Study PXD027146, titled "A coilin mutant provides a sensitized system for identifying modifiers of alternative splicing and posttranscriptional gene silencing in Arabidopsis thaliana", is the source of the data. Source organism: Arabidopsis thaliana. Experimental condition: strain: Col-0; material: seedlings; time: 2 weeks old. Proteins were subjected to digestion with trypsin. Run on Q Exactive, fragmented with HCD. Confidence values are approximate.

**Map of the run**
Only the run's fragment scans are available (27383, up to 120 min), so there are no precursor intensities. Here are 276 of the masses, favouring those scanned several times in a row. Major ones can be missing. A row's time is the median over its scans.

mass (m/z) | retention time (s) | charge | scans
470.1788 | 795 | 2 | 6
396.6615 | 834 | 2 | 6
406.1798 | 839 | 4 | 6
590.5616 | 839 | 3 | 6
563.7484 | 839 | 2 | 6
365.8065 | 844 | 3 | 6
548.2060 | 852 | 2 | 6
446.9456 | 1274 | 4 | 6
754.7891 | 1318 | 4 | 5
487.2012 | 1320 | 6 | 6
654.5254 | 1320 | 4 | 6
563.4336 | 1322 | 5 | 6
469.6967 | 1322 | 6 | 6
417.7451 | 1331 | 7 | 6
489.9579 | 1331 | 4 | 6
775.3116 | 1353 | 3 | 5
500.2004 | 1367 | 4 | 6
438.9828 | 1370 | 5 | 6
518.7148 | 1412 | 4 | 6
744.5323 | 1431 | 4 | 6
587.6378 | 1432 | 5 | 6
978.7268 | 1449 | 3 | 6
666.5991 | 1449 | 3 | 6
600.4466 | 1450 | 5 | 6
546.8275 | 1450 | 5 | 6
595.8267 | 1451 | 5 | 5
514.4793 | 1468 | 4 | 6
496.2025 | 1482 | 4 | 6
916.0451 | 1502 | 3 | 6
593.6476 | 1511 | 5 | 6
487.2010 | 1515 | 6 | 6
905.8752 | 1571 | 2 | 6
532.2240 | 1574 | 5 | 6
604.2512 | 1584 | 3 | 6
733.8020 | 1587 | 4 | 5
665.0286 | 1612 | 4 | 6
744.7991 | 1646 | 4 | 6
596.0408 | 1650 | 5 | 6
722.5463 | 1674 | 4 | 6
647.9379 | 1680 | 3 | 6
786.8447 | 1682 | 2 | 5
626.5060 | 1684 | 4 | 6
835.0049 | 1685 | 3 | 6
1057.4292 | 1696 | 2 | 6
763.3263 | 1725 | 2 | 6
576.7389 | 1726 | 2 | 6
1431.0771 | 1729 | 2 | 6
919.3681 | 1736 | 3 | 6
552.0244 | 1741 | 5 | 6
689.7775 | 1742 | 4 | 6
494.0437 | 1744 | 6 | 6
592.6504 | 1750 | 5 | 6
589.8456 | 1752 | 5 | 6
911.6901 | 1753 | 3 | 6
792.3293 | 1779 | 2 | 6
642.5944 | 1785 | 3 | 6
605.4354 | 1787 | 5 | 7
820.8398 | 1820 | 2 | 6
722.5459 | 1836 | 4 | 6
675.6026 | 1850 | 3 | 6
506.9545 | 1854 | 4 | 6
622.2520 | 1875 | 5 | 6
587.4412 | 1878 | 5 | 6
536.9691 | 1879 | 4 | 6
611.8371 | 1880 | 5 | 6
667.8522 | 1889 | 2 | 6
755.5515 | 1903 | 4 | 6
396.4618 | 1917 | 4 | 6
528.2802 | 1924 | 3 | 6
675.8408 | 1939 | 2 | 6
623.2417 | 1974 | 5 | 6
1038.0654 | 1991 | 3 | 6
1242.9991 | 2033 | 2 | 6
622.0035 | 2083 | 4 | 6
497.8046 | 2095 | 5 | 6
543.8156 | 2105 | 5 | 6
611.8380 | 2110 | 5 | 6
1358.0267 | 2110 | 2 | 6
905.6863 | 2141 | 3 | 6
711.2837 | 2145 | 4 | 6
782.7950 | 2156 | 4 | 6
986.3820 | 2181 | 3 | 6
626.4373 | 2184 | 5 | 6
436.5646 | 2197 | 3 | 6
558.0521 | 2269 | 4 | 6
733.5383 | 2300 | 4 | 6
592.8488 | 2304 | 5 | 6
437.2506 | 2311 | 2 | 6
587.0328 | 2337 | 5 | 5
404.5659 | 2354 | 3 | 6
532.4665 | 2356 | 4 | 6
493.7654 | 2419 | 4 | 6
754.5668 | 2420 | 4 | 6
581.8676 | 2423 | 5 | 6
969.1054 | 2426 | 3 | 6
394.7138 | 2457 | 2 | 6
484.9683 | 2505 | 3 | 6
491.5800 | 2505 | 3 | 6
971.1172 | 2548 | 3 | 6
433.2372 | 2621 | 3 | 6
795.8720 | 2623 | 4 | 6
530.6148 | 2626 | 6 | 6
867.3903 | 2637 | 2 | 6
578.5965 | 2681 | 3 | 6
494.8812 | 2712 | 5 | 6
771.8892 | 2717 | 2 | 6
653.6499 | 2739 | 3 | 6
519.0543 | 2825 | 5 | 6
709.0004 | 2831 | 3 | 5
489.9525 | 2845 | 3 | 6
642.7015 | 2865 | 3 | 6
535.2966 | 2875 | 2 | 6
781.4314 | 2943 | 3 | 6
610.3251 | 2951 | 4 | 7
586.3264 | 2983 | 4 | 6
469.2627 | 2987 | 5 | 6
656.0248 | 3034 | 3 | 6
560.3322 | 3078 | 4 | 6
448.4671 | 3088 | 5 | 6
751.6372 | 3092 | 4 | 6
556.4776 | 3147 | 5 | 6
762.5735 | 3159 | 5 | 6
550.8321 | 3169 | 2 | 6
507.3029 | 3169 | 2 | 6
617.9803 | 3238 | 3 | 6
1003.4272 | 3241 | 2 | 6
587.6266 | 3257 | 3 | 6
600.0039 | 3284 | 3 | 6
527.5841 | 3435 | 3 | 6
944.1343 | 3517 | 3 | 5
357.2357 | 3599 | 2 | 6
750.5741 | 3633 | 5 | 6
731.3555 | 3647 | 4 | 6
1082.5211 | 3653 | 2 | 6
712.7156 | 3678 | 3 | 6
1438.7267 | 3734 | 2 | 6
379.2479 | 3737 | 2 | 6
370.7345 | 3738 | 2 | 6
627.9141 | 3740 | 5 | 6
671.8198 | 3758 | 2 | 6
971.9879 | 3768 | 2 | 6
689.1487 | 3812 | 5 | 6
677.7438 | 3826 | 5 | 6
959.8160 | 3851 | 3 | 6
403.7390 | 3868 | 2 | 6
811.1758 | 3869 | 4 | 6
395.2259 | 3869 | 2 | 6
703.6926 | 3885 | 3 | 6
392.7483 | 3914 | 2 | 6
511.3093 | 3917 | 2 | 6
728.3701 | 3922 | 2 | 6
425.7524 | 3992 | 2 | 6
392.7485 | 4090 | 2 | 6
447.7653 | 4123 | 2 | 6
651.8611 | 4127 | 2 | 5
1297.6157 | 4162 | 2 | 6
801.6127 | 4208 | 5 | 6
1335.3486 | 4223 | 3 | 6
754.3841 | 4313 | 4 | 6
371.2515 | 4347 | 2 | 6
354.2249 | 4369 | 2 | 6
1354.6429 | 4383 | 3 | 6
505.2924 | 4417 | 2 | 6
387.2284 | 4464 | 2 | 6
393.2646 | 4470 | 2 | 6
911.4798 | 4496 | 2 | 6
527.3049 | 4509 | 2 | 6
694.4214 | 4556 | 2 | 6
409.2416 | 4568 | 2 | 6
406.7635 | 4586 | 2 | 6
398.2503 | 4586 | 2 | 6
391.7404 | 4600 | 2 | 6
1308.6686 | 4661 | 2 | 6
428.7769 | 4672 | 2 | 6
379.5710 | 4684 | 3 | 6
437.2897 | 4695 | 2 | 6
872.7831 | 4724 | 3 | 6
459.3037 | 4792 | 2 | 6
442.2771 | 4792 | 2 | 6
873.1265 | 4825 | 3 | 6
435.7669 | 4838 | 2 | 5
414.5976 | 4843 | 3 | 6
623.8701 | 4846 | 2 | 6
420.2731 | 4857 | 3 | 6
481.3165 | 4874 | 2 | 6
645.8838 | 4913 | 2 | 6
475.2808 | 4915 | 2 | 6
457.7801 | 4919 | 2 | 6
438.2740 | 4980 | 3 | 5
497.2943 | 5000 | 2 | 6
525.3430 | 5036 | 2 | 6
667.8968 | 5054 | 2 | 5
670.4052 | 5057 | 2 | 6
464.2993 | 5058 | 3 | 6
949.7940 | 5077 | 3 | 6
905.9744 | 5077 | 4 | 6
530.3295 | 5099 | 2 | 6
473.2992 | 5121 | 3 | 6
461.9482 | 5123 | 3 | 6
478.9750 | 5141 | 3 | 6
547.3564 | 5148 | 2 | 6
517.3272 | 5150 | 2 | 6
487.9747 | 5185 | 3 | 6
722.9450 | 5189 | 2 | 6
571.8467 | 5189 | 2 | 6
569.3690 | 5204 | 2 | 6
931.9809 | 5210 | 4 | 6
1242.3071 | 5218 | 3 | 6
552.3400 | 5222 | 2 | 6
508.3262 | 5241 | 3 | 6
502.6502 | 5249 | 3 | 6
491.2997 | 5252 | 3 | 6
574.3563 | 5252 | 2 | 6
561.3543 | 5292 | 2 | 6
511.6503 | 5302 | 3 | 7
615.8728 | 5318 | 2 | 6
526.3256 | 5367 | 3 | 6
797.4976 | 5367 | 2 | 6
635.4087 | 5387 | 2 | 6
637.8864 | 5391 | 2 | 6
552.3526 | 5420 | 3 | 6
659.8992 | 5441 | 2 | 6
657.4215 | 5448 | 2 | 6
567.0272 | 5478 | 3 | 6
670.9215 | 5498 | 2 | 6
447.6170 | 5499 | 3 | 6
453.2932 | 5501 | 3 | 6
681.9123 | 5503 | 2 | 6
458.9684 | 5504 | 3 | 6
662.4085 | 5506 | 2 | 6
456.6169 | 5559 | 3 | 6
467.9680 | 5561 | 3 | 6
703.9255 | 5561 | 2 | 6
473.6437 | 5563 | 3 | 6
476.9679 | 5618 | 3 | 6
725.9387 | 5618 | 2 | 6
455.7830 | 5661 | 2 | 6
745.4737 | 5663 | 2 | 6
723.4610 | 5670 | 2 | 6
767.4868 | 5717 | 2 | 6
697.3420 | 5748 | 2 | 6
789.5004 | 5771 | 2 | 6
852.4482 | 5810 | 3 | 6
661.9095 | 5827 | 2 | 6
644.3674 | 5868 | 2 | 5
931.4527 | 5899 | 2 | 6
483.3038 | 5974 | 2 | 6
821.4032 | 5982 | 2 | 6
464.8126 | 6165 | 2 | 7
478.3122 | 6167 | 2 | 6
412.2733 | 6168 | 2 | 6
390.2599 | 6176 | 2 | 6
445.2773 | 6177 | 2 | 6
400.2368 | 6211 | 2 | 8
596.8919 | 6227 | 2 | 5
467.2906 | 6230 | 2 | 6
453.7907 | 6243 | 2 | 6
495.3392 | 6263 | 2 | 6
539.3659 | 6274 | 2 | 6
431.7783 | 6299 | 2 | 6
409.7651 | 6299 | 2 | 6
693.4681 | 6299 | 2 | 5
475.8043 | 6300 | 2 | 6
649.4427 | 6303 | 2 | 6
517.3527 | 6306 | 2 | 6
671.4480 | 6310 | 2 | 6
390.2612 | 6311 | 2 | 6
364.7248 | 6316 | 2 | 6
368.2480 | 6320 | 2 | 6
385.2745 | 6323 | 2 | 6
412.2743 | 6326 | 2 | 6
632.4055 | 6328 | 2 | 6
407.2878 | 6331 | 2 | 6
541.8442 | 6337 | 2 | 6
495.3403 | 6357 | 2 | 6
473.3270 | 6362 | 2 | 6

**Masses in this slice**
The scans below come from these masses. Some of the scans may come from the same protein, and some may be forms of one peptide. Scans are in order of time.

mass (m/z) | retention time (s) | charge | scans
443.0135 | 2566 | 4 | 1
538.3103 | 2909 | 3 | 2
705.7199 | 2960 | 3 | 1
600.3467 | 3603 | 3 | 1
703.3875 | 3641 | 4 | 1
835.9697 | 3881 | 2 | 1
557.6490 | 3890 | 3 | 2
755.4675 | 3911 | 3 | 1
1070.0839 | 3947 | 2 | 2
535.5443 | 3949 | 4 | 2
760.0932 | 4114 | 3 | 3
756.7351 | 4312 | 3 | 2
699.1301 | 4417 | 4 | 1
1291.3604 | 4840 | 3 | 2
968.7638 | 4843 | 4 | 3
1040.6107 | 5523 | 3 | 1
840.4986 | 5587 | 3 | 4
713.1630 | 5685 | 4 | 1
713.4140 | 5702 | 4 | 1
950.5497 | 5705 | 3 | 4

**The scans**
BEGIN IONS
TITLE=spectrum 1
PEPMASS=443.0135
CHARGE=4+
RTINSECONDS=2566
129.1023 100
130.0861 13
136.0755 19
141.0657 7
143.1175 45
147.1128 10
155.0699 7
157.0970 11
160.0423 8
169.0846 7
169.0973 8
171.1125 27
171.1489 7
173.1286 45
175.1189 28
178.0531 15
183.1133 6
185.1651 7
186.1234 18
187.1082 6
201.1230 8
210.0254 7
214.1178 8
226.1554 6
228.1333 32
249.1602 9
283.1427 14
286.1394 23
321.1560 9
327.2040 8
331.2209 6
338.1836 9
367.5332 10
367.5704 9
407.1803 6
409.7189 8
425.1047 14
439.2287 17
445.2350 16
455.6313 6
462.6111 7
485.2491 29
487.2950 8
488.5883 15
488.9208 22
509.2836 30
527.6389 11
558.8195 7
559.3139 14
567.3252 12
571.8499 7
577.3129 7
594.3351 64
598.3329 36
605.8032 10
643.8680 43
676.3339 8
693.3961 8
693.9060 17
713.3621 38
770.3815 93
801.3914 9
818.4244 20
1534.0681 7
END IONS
Likeliest peptide: GVLNVVAVKAPGFGERR [90%]
Marked peaks:
- 175.1189: y1
- 331.2209: y2
- 818.4244: y7
- 409.7189: y7^2
- 445.2350: y8^2
- 509.2836: y9^2
- 558.8195: y10^2
- 594.3351: y11^2
- 643.8680: y12^2
- 693.3961: y13^2
- 462.6111: y13^3
- 157.0970: b2
- 801.3914: y7-NH3
- 129.1023: a2
- 327.2040: int. VLN

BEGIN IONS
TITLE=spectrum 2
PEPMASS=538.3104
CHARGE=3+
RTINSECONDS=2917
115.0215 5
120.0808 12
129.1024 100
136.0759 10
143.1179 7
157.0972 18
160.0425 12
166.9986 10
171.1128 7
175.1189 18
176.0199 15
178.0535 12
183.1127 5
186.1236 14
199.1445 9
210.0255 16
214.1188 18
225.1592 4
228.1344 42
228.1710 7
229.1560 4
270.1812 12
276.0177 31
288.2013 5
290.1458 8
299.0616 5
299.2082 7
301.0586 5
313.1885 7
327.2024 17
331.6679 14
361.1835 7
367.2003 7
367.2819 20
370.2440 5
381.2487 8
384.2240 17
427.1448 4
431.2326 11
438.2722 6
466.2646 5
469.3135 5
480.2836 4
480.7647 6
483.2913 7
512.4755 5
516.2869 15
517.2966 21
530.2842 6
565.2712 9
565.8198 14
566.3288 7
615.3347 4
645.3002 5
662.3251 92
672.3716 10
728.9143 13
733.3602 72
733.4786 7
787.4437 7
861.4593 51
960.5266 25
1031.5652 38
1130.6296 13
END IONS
Relative to scan 1, this peptide measures about 156.12 Da lighter. The peaks in common include that scan's b2 and y1. Shifted by that mass, divided by the ion's charge: that scan's y7^2 to 331.6679 (y6^2 here), y9^2 to 431.2326 (y8^2 here), y10^2 to 480.7647 (y9^2 here), y11^2 to 516.2869 (y10^2 here), y12^2 to 565.8198 (y11^2 here).
Likeliest peptide: GVLNVVAVKAPGFGER [99%]
Marked peaks:
- 175.1189: y1
- 361.1835: y3
- 565.2712: y5
- 662.3251: y6
- 331.6679: y6^2
- 733.3602: y7
- 861.4593: y8
- 431.2326: y8^2
- 960.5266: y9
- 480.7647: y9^2
- 1031.5652: y10
- 516.2869: y10^2
- 1130.6296: y11
- 565.8198: y11^2
- 672.3716: y13^2
- 728.9143: y14^2
- 157.0972: b2
- 270.1812: b3
- 384.2240: b4
- 483.2913: b5
- 645.3002: y6-NH3
- 367.2003: b4-NH3
- 466.2646: b5-NH3
- 129.1024: a2
- 143.1179: int. VA-CO
- 171.1128: int. VA
- 186.1236: int. NV-CO
- 199.1445: int. VV
- 214.1188: int. NV
- 228.1344: int. LN
- 228.1710: int. VK
- 299.2082: int. AVK
- 313.1885: int. NVV
- 327.2024: int. VLN
- 370.2440: int. AVKA
- 120.0808: Imm-F

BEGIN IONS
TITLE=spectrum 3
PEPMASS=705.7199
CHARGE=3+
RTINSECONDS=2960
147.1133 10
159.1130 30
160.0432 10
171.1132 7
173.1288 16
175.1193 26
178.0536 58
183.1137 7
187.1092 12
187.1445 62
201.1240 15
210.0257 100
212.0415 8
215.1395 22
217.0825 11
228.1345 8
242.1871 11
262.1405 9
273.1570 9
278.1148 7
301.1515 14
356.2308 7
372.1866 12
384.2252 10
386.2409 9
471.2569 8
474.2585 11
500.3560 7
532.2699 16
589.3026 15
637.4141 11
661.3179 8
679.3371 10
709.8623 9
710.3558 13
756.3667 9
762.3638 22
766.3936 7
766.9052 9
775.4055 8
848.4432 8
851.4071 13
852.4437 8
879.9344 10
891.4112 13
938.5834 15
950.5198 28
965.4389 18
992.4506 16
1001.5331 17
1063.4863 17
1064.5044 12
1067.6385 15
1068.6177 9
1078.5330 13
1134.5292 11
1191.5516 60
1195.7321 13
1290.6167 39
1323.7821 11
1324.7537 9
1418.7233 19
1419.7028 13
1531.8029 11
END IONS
Likeliest peptide: LSGGVAVIKVGAATETELEDR [90%]
Marked peaks:
- 175.1193: y1
- 532.2699: y4
- 661.3179: y5
- 762.3638: y6
- 891.4112: y7
- 992.4506: y8
- 1063.4863: y9
- 1134.5292: y10
- 1191.5516: y11
- 1290.6167: y12
- 1418.7233: y13
- 709.8623: y13^2
- 1531.8029: y14
- 766.3936: y14^2
- 1001.5331: y20^2
- 201.1240: b2
- 183.1137: b2-H2O
- 173.1288: a2
- 228.1345: int. GVA
- 301.1515: int. SGGV
- 356.2308: int. KVGA

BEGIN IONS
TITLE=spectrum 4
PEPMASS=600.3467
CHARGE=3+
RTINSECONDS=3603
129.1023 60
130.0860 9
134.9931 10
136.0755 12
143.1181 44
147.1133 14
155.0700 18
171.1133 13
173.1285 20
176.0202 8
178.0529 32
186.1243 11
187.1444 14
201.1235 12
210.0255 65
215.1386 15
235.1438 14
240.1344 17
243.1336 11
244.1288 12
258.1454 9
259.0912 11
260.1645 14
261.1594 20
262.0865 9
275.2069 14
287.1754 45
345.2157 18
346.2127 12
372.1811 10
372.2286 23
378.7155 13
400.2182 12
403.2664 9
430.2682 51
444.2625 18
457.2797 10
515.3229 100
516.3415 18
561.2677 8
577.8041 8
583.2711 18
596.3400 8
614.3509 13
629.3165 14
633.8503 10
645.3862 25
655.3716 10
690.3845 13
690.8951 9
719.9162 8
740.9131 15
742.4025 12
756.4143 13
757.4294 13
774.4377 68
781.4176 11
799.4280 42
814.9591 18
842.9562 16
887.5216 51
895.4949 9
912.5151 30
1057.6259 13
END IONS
Likeliest peptide: GIDKTVQGLIEELQKK [99%]
Marked peaks:
- 147.1133: y1
- 275.2069: y2
- 403.2664: y3
- 516.3415: y4
- 645.3862: y5
- 774.4377: y6
- 887.5216: y7
- 444.2625: y7^2
- 1057.6259: y9
- 814.9591: y14^2
- 171.1133: b2
- 258.1454: b5^2
- 614.3509: b6
- 742.4025: b7
- 799.4280: b8
- 400.2182: b8^2
- 912.5151: b9
- 129.1023: y1-H2O
- 130.0860: y1-NH3
- 756.4143: y6-H2O
- 378.7155: y6-H2O^2
- 596.3400: b6-H2O
- 781.4176: b8-H2O
- 895.4949: b9-NH3
- 690.3845: b13-NH3^2
- 143.1181: a2
- 457.2797: int. KTVQ

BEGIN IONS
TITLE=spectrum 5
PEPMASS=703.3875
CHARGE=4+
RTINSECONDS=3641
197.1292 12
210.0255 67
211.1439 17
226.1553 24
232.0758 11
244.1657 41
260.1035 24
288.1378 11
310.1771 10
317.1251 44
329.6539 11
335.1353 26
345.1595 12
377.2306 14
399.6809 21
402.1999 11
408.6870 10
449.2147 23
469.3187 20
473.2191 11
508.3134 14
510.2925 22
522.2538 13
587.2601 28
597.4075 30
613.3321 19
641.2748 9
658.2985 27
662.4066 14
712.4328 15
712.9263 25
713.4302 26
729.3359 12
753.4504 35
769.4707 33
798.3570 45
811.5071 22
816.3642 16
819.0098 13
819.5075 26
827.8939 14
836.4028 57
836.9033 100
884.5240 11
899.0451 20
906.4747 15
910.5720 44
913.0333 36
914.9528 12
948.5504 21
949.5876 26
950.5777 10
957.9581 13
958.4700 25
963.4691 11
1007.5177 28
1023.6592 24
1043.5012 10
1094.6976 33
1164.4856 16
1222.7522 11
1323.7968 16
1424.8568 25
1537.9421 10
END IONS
Likeliest peptide: C[Carbamidomethyl]ALQNAASVAGMVLTTQAIVVDKPKPK [99%]
Marked peaks:
- 244.1657: y2
- 469.3187: y4
- 597.4075: y5
- 712.4328: y6
- 811.5071: y7
- 910.5720: y8
- 1023.6592: y9
- 1094.6976: y10
- 1222.7522: y11
- 1323.7968: y12
- 662.4066: y12^2
- 1424.8568: y13
- 712.9263: y13^2
- 1537.9421: y14
- 769.4707: y14^2
- 819.0098: y15^2
- 884.5240: y16^2
- 913.0333: y17^2
- 948.5504: y18^2
- 232.0758: b2
- 345.1595: b3
- 473.2191: b4
- 587.2601: b5
- 658.2985: b6
- 729.3359: b7
- 816.3642: b8
- 1043.5012: b11
- 226.1553: y2-H2O
- 641.2748: b6-NH3
- 798.3570: b8-H2O
- 288.1378: int. GMV
- 402.1999: int. TTQA
- 713.4302: y13^2 13C
- 819.5075: y15^2 13C

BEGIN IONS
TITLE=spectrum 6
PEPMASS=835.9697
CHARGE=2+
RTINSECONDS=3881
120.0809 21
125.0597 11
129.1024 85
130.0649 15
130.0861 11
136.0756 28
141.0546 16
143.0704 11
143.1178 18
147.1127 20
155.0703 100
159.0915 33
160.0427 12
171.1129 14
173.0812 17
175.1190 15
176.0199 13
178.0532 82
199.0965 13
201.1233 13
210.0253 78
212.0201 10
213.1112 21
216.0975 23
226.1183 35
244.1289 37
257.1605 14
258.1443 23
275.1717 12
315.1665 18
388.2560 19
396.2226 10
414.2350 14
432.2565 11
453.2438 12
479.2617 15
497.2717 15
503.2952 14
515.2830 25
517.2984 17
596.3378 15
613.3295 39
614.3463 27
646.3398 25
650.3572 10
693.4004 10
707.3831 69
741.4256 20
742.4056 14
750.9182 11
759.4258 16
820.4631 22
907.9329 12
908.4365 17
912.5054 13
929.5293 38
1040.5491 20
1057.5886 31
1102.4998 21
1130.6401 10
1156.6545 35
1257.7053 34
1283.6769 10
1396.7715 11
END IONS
Relative to scan 4, this peptide measures about 128.09 Da lighter. The peaks in common include that scan's b2, b6, b7 and y1. Moved by the same mass: that scan's y3 to 275.1717 (y2 here), y4 to 388.2560 (y3 here), y5 to 517.2984 (y4 here), y6 to 646.3398 (y5 here), y7 to 759.4258 (y6 here).
Likeliest peptide: GIDKTVQGLIEELQK [99%]
Marked peaks:
- 147.1127: y1
- 275.1717: y2
- 388.2560: y3
- 517.2984: y4
- 646.3398: y5
- 759.4258: y6
- 929.5293: y8
- 1057.5886: y9
- 1156.6545: y10
- 1257.7053: y11
- 693.4004: y12^2
- 750.9182: y13^2
- 171.1129: b2
- 414.2350: b4
- 515.2830: b5
- 614.3463: b6
- 742.4056: b7
- 1283.6769: b12
- 1396.7715: b13
- 129.1024: y1-H2O
- 130.0861: y1-NH3
- 257.1605: y2-H2O
- 396.2226: b4-H2O
- 497.2717: b5-H2O
- 596.3378: b6-H2O
- 143.1178: a2
- 258.1443: a3

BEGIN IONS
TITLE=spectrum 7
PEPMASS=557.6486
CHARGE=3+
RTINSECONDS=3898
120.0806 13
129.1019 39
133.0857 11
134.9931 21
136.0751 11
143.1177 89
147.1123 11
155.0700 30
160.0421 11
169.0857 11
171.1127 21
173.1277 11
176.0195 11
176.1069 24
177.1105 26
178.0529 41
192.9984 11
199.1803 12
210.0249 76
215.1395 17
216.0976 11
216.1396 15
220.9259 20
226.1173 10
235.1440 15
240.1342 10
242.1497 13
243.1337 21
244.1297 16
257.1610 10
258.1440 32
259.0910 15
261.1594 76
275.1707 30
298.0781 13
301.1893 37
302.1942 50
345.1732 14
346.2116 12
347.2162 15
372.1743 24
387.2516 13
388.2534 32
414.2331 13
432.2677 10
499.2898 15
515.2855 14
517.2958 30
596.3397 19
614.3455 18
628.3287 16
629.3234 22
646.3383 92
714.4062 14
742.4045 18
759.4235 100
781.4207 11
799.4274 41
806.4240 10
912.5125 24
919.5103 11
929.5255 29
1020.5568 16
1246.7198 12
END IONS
Same neutral mass as scan 6, in a different charge state and at about the same time. Shared peaks include scan 6's b7, y1, y2, y3, y4, y5, y6 and y8.
Likeliest peptide: GIDKTVQGLIEELQK [99%]
Marked peaks:
- 147.1123: y1
- 275.1707: y2
- 388.2534: y3
- 517.2958: y4
- 646.3383: y5
- 759.4235: y6
- 929.5255: y8
- 171.1127: b2
- 414.2331: b4
- 515.2855: b5
- 258.1440: b5^2
- 614.3455: b6
- 742.4045: b7
- 799.4274: b8
- 912.5125: b9
- 129.1019: y1-H2O
- 257.1610: y2-H2O
- 499.2898: y4-H2O
- 628.3287: y5-H2O
- 596.3397: b6-H2O
- 781.4207: b8-H2O
- 143.1177: a2
- 215.1395: int. IE-CO
- 242.1497: int. LQ
- 243.1337: int. IE
- 244.1297: int. DK
- 259.0910: int. EE
- 345.1732: int. DKT
- 372.1743: int. IEE

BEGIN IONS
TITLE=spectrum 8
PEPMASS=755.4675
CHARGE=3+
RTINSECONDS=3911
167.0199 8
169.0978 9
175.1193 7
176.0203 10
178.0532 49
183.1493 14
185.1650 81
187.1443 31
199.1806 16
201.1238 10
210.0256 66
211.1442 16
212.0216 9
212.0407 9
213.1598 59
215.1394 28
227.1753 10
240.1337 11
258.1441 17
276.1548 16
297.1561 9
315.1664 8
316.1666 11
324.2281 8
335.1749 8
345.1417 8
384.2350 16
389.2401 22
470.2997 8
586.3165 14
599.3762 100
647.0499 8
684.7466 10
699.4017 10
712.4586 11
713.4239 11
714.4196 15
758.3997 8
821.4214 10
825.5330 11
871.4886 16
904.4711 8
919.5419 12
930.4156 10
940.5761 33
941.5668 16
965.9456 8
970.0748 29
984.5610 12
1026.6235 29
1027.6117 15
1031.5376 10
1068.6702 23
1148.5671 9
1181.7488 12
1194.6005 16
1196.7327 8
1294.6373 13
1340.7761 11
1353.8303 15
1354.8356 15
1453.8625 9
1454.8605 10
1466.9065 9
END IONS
Likeliest peptide: VLITDQKITAIKDIIPILEK [99%]
Marked peaks:
- 276.1548: y2
- 389.2401: y3
- 599.3762: y5
- 712.4586: y6
- 825.5330: y7
- 940.5761: y8
- 1068.6702: y9
- 1181.7488: y10
- 1353.8303: y12
- 1466.9065: y13
- 919.5419: y16^2
- 970.0748: y17^2
- 647.0499: y17^3
- 1026.6235: y18^2
- 684.7466: y18^3
- 213.1598: b2
- 1196.7327: b11
- 258.1441: y2-H2O
- 185.1650: a2
- 183.1493: int. IP-CO
- 187.1443: int. IT-CO
- 199.1806: int. LI-CO
- 211.1442: int. IP
- 215.1394: int. IT
- 227.1753: int. LI
- 324.2281: int. IIP
- 345.1417: int. TDQ
- 470.2997: int. IKDI
- 1354.8356: y12 13C

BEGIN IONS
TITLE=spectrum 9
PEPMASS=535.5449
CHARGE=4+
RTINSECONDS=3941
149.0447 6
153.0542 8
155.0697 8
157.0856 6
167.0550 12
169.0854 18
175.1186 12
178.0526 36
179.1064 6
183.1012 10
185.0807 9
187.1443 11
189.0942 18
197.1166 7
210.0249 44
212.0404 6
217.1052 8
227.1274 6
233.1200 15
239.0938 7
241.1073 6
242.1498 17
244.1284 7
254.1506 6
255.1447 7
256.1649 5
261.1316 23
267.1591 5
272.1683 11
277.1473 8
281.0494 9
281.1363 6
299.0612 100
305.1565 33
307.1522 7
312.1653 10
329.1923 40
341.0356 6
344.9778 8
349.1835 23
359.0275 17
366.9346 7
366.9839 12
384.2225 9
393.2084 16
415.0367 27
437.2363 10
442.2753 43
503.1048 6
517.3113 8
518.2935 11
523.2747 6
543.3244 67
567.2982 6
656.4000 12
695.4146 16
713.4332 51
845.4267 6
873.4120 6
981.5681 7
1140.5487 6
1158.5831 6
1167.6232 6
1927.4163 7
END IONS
Likeliest peptide: AALQAGIDKLADC[Carbamidomethyl]VGLTLGPR [99%]
Marked peaks:
- 175.1186: y1
- 272.1683: y2
- 329.1923: y3
- 442.2753: y4
- 543.3244: y5
- 656.4000: y6
- 713.4332: y7
- 1158.5831: y11
- 256.1649: b3
- 384.2225: b4
- 981.5681: b10
- 1167.6232: b12
- 255.1447: y2-NH3
- 312.1653: y3-NH3
- 695.4146: y7-H2O
- 518.2935: b11-NH3^2
- 242.1498: int. AGI

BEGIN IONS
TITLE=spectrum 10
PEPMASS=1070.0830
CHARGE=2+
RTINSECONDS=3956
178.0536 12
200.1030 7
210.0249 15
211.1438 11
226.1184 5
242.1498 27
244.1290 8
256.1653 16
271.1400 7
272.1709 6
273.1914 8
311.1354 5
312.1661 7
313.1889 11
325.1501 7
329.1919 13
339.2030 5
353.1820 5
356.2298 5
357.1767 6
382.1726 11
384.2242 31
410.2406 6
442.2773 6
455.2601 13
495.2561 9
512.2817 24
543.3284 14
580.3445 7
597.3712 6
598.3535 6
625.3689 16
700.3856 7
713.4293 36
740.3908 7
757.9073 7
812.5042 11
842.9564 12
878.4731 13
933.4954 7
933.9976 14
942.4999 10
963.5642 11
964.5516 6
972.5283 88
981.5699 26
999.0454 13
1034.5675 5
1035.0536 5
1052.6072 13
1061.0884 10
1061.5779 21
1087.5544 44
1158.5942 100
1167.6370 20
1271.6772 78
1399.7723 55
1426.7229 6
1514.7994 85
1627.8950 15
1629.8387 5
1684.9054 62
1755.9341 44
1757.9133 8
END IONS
The same neutral mass as scan 9, at another charge and at about the same time. Recurring here: that scan's b10, b12, y2, y3, y4, y5, y7 and y11.
Likeliest peptide: AALQAGIDKLADC[Carbamidomethyl]VGLTLGPR [99%]
Marked peaks:
- 272.1709: y2
- 329.1919: y3
- 442.2773: y4
- 543.3284: y5
- 713.4293: y7
- 812.5042: y8
- 972.5283: y9
- 1087.5544: y10
- 1158.5942: y11
- 1271.6772: y12
- 1399.7723: y13
- 700.3856: y13^2
- 1514.7994: y14
- 757.9073: y14^2
- 1627.8950: y15
- 1684.9054: y16
- 842.9564: y16^2
- 1755.9341: y17
- 878.4731: y17^2
- 942.4999: y18^2
- 999.0454: y19^2
- 1034.5675: y20^2
- 256.1653: b3
- 384.2242: b4
- 455.2601: b5
- 512.2817: b6
- 625.3689: b7
- 740.3908: b8
- 981.5699: b10
- 1052.6072: b11
- 1167.6370: b12
- 1426.7229: b14
- 312.1661: y3-NH3
- 933.4954: y18-H2O^2
- 933.9976: y18-NH3^2
- 495.2561: b6-NH3
- 963.5642: b10-H2O
- 964.5516: b10-NH3
- 356.2298: a4
- 597.3712: a7
- 1061.0884: precursor-H2O^2
- 1061.5779: precursor-NH3^2
- 200.1030: int. QA
- 242.1498: int. LQ
- 244.1290: int. DK
- 313.1889: int. ALQ
- 357.1767: int. AGID

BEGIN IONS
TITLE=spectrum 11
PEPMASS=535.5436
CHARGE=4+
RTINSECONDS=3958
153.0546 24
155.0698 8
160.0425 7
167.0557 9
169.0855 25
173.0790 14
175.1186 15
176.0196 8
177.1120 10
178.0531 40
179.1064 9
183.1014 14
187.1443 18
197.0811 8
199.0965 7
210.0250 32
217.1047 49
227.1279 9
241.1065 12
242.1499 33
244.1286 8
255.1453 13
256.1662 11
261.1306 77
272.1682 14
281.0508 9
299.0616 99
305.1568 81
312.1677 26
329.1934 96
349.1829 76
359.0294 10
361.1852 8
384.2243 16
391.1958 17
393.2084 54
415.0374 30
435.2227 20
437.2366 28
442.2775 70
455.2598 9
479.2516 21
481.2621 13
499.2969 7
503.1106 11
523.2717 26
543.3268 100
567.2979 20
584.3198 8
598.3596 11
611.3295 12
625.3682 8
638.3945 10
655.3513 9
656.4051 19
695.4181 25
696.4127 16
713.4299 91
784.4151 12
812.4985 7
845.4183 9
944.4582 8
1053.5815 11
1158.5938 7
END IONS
Same precursor as scan 9 and at about the same time. Recurring here: scan 9's y1, y2, y3, y4, y5, y6, y7 and y11.
Likeliest peptide: AALQAGIDKLADC[Carbamidomethyl]VGLTLGPR [99%]
Marked peaks:
- 175.1186: y1
- 272.1682: y2
- 329.1934: y3
- 442.2775: y4
- 543.3268: y5
- 656.4051: y6
- 713.4299: y7
- 812.4985: y8
- 1158.5938: y11
- 256.1662: b3
- 384.2243: b4
- 455.2598: b5
- 625.3682: b7
- 584.3198: b12^2
- 255.1453: y2-NH3
- 312.1677: y3-NH3
- 638.3945: y6-H2O
- 695.4181: y7-H2O
- 696.4127: y7-NH3
- 242.1499: int. AGI

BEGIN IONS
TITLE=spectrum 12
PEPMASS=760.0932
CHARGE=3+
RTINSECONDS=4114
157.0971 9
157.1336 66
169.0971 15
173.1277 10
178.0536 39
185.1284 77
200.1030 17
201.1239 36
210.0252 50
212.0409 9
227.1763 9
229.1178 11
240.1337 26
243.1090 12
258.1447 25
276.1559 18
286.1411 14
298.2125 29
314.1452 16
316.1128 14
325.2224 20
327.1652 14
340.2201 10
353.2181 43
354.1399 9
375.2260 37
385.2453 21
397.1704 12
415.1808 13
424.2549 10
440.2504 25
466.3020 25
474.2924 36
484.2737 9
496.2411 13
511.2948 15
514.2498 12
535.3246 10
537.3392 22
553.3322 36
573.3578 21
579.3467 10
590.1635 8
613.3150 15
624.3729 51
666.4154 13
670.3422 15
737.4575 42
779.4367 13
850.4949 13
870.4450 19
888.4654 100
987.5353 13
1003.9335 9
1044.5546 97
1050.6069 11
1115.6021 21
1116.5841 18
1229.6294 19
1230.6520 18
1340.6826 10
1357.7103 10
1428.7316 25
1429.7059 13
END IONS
Likeliest peptide: ALLSPAALIAQNAGVEGEVVVEK [99%]
Marked peaks:
- 276.1559: y2
- 375.2260: y3
- 474.2924: y4
- 573.3578: y5
- 888.4654: y8
- 987.5353: y9
- 1044.5546: y10
- 1115.6021: y11
- 1229.6294: y12
- 1357.7103: y13
- 1428.7316: y14
- 185.1284: b2
- 298.2125: b3
- 385.2453: b4
- 553.3322: b6
- 624.3729: b7
- 737.4575: b8
- 258.1447: y2-H2O
- 870.4450: y8-H2O
- 1340.6826: y13-NH3
- 670.3422: y13-H2O^2
- 535.3246: b6-H2O
- 157.1336: a2
- 157.0971: int. GV
- 169.0971: int. PA
- 173.1277: int. LS-CO
- 200.1030: int. AQ
- 201.1239: int. LS
- 227.1763: int. LL
- 229.1178: int. VE
- 240.1337: int. PAA
- 243.1090: int. QN
- 286.1411: int. GVE
- 314.1452: int. AQN
- 316.1128: int. EGE
- 327.1652: int. SPAA
- 353.2181: int. PAAL
- 415.1808: int. VEGE
- 466.3020: int. PAALI
- 537.3392: int. PAALIA

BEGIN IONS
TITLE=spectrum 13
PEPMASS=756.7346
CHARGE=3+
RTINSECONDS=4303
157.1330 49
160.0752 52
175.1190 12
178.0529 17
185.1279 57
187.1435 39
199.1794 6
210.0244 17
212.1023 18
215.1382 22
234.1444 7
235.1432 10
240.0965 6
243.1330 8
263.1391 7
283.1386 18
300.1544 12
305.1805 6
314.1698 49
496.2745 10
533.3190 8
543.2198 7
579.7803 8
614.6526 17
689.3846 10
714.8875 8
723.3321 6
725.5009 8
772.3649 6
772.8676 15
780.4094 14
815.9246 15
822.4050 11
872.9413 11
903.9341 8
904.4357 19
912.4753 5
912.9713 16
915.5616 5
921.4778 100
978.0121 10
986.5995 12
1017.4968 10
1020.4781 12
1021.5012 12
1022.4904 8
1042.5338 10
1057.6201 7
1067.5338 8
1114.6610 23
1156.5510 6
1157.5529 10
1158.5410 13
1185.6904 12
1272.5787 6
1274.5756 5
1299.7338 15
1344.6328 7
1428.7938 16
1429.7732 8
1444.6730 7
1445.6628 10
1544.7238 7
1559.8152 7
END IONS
Likeliest peptide: AIELPNAMENAGAALIREVASK [99%]
Marked peaks:
- 234.1444: y2
- 305.1805: y3
- 689.3846: y6
- 915.5616: y8
- 986.5995: y9
- 1057.6201: y10
- 1114.6610: y11
- 1185.6904: y12
- 1299.7338: y13
- 1428.7938: y14
- 714.8875: y14^2
- 1559.8152: y15
- 780.4094: y15^2
- 815.9246: y16^2
- 872.9413: y17^2
- 921.4778: y18^2
- 978.0121: y19^2
- 1042.5338: y20^2
- 185.1279: b2
- 314.1698: b3
- 912.4753: y18-H2O^2
- 912.9713: y18-NH3^2
- 822.4050: b8-H2O
- 157.1330: a2
- 212.1023: int. PN
- 215.1382: int. IE-CO
- 243.1330: int. IE
- 283.1386: int. PNA
- 300.1544: int. EVA
- 543.2198: int. PNAME

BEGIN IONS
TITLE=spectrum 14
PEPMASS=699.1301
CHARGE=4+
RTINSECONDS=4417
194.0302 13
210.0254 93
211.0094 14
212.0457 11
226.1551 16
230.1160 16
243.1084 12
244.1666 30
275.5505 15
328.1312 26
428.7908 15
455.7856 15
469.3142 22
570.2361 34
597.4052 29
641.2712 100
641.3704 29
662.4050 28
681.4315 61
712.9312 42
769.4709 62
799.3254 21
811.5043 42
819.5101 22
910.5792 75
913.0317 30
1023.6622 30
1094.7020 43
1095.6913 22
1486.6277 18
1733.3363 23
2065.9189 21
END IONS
Relative to scan 5, the neutral mass is about 17.03 Da lighter. Shared peaks include scan 5's y7, y8, y9, y10, y12^2, y13^2, y14^2 and y17^2. Moved by the same mass: that scan's b3 to 328.1312, b5 to 570.2361, b6 to 641.2712, b8 to 799.3254.
Likeliest peptide: C[Pyro-carbamidomethyl]ALQNAASVAGMVLTTQAIVVDKPKPK [70%]
Marked peaks:
- 244.1666: y2
- 469.3142: y4
- 597.4052: y5
- 811.5043: y7
- 910.5792: y8
- 455.7856: y8^2
- 1023.6622: y9
- 1094.7020: y10
- 662.4050: y12^2
- 712.9312: y13^2
- 769.4709: y14^2
- 913.0317: y17^2
- 328.1312: b3
- 570.2361: b5
- 641.2712: b6
- 799.3254: b8
- 226.1551: y2-H2O
- 230.1160: int. TQ
- 243.1084: int. QN

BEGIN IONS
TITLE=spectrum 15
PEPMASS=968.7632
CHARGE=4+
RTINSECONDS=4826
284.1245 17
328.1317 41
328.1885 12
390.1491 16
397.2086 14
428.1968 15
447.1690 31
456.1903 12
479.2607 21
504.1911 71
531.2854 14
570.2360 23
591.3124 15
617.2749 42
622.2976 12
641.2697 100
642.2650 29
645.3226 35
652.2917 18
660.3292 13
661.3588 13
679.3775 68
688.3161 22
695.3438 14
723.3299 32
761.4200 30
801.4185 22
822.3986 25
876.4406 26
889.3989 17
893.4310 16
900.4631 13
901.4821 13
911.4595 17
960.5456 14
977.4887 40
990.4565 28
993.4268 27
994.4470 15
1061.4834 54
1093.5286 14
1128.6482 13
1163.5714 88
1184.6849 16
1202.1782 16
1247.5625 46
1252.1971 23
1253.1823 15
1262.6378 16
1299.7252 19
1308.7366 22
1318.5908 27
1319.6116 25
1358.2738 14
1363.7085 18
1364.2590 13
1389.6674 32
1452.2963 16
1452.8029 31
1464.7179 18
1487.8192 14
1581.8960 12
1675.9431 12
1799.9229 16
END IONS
Likeliest peptide: C[Pyro-carbamidomethyl]ALQNAASVAGMVLTTQAIVVDKPKPKAPAAAAPEGLMV [40%]
Marked peaks:
- 645.3226: y6
- 1675.9431: y17
- 1252.1971: y25^2
- 1308.7366: y26^2
- 1358.2738: y27^2
- 1452.2963: y29^2
- 1487.8192: y30^2
- 328.1317: b3
- 456.1903: b4
- 570.2360: b5
- 641.2697: b6
- 911.4595: y10-H2O
- 1299.7252: y26-H2O^2
- 428.1968: a4
- 284.1245: int. PEG
- 397.2086: int. PEGL
- 479.2607: int. PAAAAP
- 1452.8029: y29^2 13C

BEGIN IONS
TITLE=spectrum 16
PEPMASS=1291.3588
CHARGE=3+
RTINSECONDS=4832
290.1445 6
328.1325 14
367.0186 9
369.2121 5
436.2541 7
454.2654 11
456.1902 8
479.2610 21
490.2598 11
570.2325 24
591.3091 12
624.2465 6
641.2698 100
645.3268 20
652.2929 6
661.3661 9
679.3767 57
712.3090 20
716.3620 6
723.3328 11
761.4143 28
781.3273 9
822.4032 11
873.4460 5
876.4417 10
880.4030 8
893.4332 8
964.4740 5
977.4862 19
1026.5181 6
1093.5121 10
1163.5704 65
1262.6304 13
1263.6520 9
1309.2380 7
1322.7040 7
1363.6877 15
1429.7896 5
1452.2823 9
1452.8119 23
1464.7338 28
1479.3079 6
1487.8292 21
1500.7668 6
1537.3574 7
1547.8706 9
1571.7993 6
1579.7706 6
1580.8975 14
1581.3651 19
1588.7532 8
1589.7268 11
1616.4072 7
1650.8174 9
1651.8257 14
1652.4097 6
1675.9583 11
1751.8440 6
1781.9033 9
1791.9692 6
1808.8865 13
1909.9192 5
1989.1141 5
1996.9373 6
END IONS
Likeliest peptide: C[Pyro-carbamidomethyl]ALQNAASVAGMVLTTQAIVVDKPKPKAPAAAAPEGLMV [40%]
Marked peaks:
- 645.3268: y6
- 716.3620: y7
- 1026.5181: y11
- 1322.7040: y14
- 1547.8706: y16
- 1675.9583: y17
- 1989.1141: y20
- 1452.2823: y29^2
- 1487.8292: y30^2
- 1537.3574: y31^2
- 1580.8975: y32^2
- 1616.4072: y33^2
- 328.1325: b3
- 456.1902: b4
- 570.2325: b5
- 641.2698: b6
- 712.3090: b7
- 1479.3079: y30-NH3^2
- 624.2465: b6-NH3
- 781.3273: b8-H2O
- 880.4030: b9-H2O
- 479.2610: int. PAAAAP

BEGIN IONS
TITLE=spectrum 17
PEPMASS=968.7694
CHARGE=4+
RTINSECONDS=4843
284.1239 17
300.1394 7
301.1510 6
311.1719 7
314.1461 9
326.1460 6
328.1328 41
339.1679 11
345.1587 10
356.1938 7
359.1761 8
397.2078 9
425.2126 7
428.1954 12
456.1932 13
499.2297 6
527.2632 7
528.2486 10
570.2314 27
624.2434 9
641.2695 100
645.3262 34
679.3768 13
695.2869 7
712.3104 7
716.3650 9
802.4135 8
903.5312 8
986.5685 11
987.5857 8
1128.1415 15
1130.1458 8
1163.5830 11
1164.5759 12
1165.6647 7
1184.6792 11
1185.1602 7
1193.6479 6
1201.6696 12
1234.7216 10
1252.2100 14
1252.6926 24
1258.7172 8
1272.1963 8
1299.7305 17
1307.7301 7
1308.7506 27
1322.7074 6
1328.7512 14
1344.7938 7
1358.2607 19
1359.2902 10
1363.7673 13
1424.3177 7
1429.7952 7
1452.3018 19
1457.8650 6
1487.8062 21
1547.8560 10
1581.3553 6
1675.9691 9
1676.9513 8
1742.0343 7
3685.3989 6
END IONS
Likeliest peptide: C[Pyro-carbamidomethyl]ALQNAASVAGMVLTTQAIVVDKPKPKAPAAAAPEGLMV [40%]
Marked peaks:
- 645.3262: y6
- 716.3650: y7
- 1322.7074: y14
- 1547.8560: y16
- 1675.9691: y17
- 1201.6696: y24^2
- 1252.2100: y25^2
- 1308.7506: y26^2
- 1358.2607: y27^2
- 1452.3018: y29^2
- 1487.8062: y30^2
- 328.1328: b3
- 456.1932: b4
- 570.2314: b5
- 641.2695: b6
- 712.3104: b7
- 986.5685: y20-NH3^2
- 1299.7305: y26-H2O^2
- 624.2434: b6-NH3
- 695.2869: b7-NH3
- 300.1394: a3
- 428.1954: a4
- 284.1239: int. PEG
- 301.1510: int. TQA
- 311.1719: int. APAA
- 314.1461: int. QNA
- 356.1938: int. LQN
- 359.1761: int. VAGM
- 397.2078: int. PEGL
- 528.2486: int. PEGLM

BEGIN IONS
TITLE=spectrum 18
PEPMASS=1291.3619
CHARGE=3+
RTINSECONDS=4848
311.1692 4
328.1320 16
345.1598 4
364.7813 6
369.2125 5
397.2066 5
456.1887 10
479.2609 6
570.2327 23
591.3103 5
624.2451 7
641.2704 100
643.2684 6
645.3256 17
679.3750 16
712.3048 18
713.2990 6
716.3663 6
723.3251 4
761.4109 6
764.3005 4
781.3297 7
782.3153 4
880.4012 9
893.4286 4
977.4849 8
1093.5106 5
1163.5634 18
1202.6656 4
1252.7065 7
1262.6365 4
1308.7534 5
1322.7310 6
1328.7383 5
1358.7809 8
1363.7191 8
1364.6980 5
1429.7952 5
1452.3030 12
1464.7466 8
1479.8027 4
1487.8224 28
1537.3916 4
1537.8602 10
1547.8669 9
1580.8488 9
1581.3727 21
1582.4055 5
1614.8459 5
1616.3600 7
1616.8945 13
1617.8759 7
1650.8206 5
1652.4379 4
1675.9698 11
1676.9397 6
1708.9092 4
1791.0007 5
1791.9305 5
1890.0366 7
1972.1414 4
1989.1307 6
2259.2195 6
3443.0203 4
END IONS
Likeliest peptide: C[Pyro-carbamidomethyl]ALQNAASVAGMVLTTQAIVVDKPKPKAPAAAAPEGLMV [40%]
Marked peaks:
- 645.3256: y6
- 716.3663: y7
- 1322.7310: y14
- 1547.8669: y16
- 1675.9698: y17
- 1791.0007: y18
- 1890.0366: y19
- 1989.1307: y20
- 1308.7534: y26^2
- 1452.3030: y29^2
- 1487.8224: y30^2
- 1537.3916: y31^2
- 1580.8488: y32^2
- 1708.9092: y35^2
- 328.1320: b3
- 456.1887: b4
- 570.2327: b5
- 641.2704: b6
- 712.3048: b7
- 624.2451: b6-NH3
- 781.3297: b8-H2O
- 782.3153: b8-NH3
- 880.4012: b9-H2O
- 311.1692: int. APAA
- 397.2066: int. PEGL
- 479.2609: int. PAAAAP

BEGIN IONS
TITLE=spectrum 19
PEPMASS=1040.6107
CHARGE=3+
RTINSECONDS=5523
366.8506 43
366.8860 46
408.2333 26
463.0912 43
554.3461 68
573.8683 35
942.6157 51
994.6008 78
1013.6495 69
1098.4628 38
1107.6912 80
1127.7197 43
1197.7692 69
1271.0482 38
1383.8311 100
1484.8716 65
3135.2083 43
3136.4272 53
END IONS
Likeliest peptide: TTQLRAPLLIIAEDVTGEALATLVVNKLR at M+1 [90%]
Marked peaks:
- 942.6157: y8
- 1013.6495: y9
- 1197.7692: y11
- 1383.8311: y13
- 1484.8716: y14
- 994.6008: b9
- 1107.6912: b10
- 554.3461: b10^2

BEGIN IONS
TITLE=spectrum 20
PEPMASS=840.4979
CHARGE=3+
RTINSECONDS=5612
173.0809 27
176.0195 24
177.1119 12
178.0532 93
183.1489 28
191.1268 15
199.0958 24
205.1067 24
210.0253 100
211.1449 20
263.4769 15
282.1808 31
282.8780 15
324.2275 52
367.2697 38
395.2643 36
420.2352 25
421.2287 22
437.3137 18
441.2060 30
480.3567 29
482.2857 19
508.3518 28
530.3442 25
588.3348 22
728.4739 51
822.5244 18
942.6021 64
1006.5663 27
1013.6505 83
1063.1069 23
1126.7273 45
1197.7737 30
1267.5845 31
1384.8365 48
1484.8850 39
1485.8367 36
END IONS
Likeliest peptide: APLLIIAEDVTGEALATLVVNKLR [90%]
Marked peaks:
- 530.3442: y4
- 728.4739: y6
- 942.6021: y8
- 1013.6505: y9
- 1126.7273: y10
- 1197.7737: y11
- 1484.8850: y14
- 1006.5663: y19^2
- 1063.1069: y20^2
- 282.1808: b3
- 395.2643: b4
- 508.3518: b5
- 367.2697: a4
- 480.3567: a5
- 324.2275: int. PLL
- 437.3137: int. PLLI

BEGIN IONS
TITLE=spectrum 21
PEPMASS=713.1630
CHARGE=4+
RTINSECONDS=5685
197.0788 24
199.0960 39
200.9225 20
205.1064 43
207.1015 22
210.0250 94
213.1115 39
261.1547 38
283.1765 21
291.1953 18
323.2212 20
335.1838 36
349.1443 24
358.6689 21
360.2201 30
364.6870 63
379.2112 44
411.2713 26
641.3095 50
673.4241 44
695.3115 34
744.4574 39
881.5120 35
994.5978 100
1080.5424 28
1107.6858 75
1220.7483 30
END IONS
Likeliest peptide: TTQLRAPLLIIAEDVTGEALATLVVNK [90%]
Marked peaks:
- 261.1547: y2
- 360.2201: y3
- 673.4241: y6
- 744.4574: y7
- 881.5120: b8
- 994.5978: b9
- 1107.6858: b10
- 1220.7483: b11

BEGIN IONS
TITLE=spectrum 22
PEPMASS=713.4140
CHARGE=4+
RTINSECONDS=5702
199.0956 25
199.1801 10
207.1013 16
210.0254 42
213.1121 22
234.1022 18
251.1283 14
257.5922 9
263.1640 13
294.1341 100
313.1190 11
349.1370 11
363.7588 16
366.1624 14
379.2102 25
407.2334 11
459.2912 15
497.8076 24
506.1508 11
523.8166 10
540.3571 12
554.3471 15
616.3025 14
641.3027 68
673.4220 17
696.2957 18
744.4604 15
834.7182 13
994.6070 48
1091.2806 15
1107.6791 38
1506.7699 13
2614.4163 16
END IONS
Likeliest peptide: TTQLRAPLLIIAEDVTGEALATLVVNK at M+1 [60%]
Marked peaks:
- 459.2912: y4
- 673.4220: y6
- 744.4604: y7
- 994.6070: b9
- 497.8076: b9^2
- 1107.6791: b10
- 554.3471: b10^2

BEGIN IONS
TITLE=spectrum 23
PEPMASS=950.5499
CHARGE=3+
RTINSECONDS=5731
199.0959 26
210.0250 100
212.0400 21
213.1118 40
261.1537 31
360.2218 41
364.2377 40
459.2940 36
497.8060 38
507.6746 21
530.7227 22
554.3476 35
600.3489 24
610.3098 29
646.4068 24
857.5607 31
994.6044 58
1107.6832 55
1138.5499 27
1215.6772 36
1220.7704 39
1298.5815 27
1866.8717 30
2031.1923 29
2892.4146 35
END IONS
Same neutral mass as scan 21, at another charge. Shared peaks include that scan's b9, b10, b11, y2 and y3.
Likeliest peptide: TTQLRAPLLIIAEDVTGEALATLVVNK [90%]
Marked peaks:
- 261.1537: y2
- 360.2218: y3
- 459.2940: y4
- 857.5607: y8
- 1215.6772: y12
- 600.3489: b5
- 994.6044: b9
- 497.8060: b9^2
- 1107.6832: b10
- 554.3476: b10^2
- 1220.7704: b11
- 646.4068: b12^2

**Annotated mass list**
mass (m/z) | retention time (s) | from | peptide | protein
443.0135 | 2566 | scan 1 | GVLNVVAVKAPGFGERR | CPN60A1
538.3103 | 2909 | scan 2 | GVLNVVAVKAPGFGER | CPN60A1
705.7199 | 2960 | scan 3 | LSGGVAVIKVGAATETELEDR | CPN60A1
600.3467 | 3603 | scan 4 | GIDKTVQGLIEELQKK | CPN60A1
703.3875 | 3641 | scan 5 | C[Carbamidomethyl]ALQNAASVAGMVLTTQAIVVDKPKPK | CPN60A1
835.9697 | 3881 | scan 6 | GIDKTVQGLIEELQK | CPN60A1
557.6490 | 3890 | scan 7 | GIDKTVQGLIEELQK | CPN60A1
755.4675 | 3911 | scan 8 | VLITDQKITAIKDIIPILEK | CPN60A1
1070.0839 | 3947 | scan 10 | AALQAGIDKLADC[Carbamidomethyl]VGLTLGPR | CPN60A1
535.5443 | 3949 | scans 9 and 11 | AALQAGIDKLADC[Carbamidomethyl]VGLTLGPR | CPN60A1
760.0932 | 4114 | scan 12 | ALLSPAALIAQNAGVEGEVVVEK | CPN60A1
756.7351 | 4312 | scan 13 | AIELPNAMENAGAALIREVASK | CPN60A1
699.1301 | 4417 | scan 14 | C[Pyro-carbamidomethyl]ALQNAASVAGMVLTTQAIVVDKPKPK (uncertain) | CPN60A1, if the peptide is right
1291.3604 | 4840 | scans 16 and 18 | C[Pyro-carbamidomethyl]ALQNAASVAGMVLTTQAIVVDKPKPKAPAAAAPEGLMV (only a guess) | CPN60A1, if the peptide is right
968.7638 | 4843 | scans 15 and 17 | C[Pyro-carbamidomethyl]ALQNAASVAGMVLTTQAIVVDKPKPKAPAAAAPEGLMV (only a guess) | CPN60A1, if the peptide is right
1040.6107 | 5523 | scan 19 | TTQLRAPLLIIAEDVTGEALATLVVNKLR at M+1 | CPN60A1
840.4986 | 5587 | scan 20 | APLLIIAEDVTGEALATLVVNKLR | CPN60A1
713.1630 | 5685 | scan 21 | TTQLRAPLLIIAEDVTGEALATLVVNK | CPN60A1
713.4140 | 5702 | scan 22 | TTQLRAPLLIIAEDVTGEALATLVVNK at M+1 (uncertain) | CPN60A1, if the peptide is right
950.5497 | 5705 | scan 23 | TTQLRAPLLIIAEDVTGEALATLVVNK | CPN60A1

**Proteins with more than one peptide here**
- Scans 1, 2, 3, 4, 5, 6, 7, 8, 9, 10, 11, 12, 13, 19, 20, 21 and 23: 13 peptides of Chaperonin 60 subunit alpha 1, chloroplastic (CPN60A1, P21238). These scans cover residues 59-79, 103-124, 163-178, 264-329, 416-436, 492-514 and 548-574 of its 586 residues. Scans 14, 15, 16, 17, 18 and 22 may belong here too.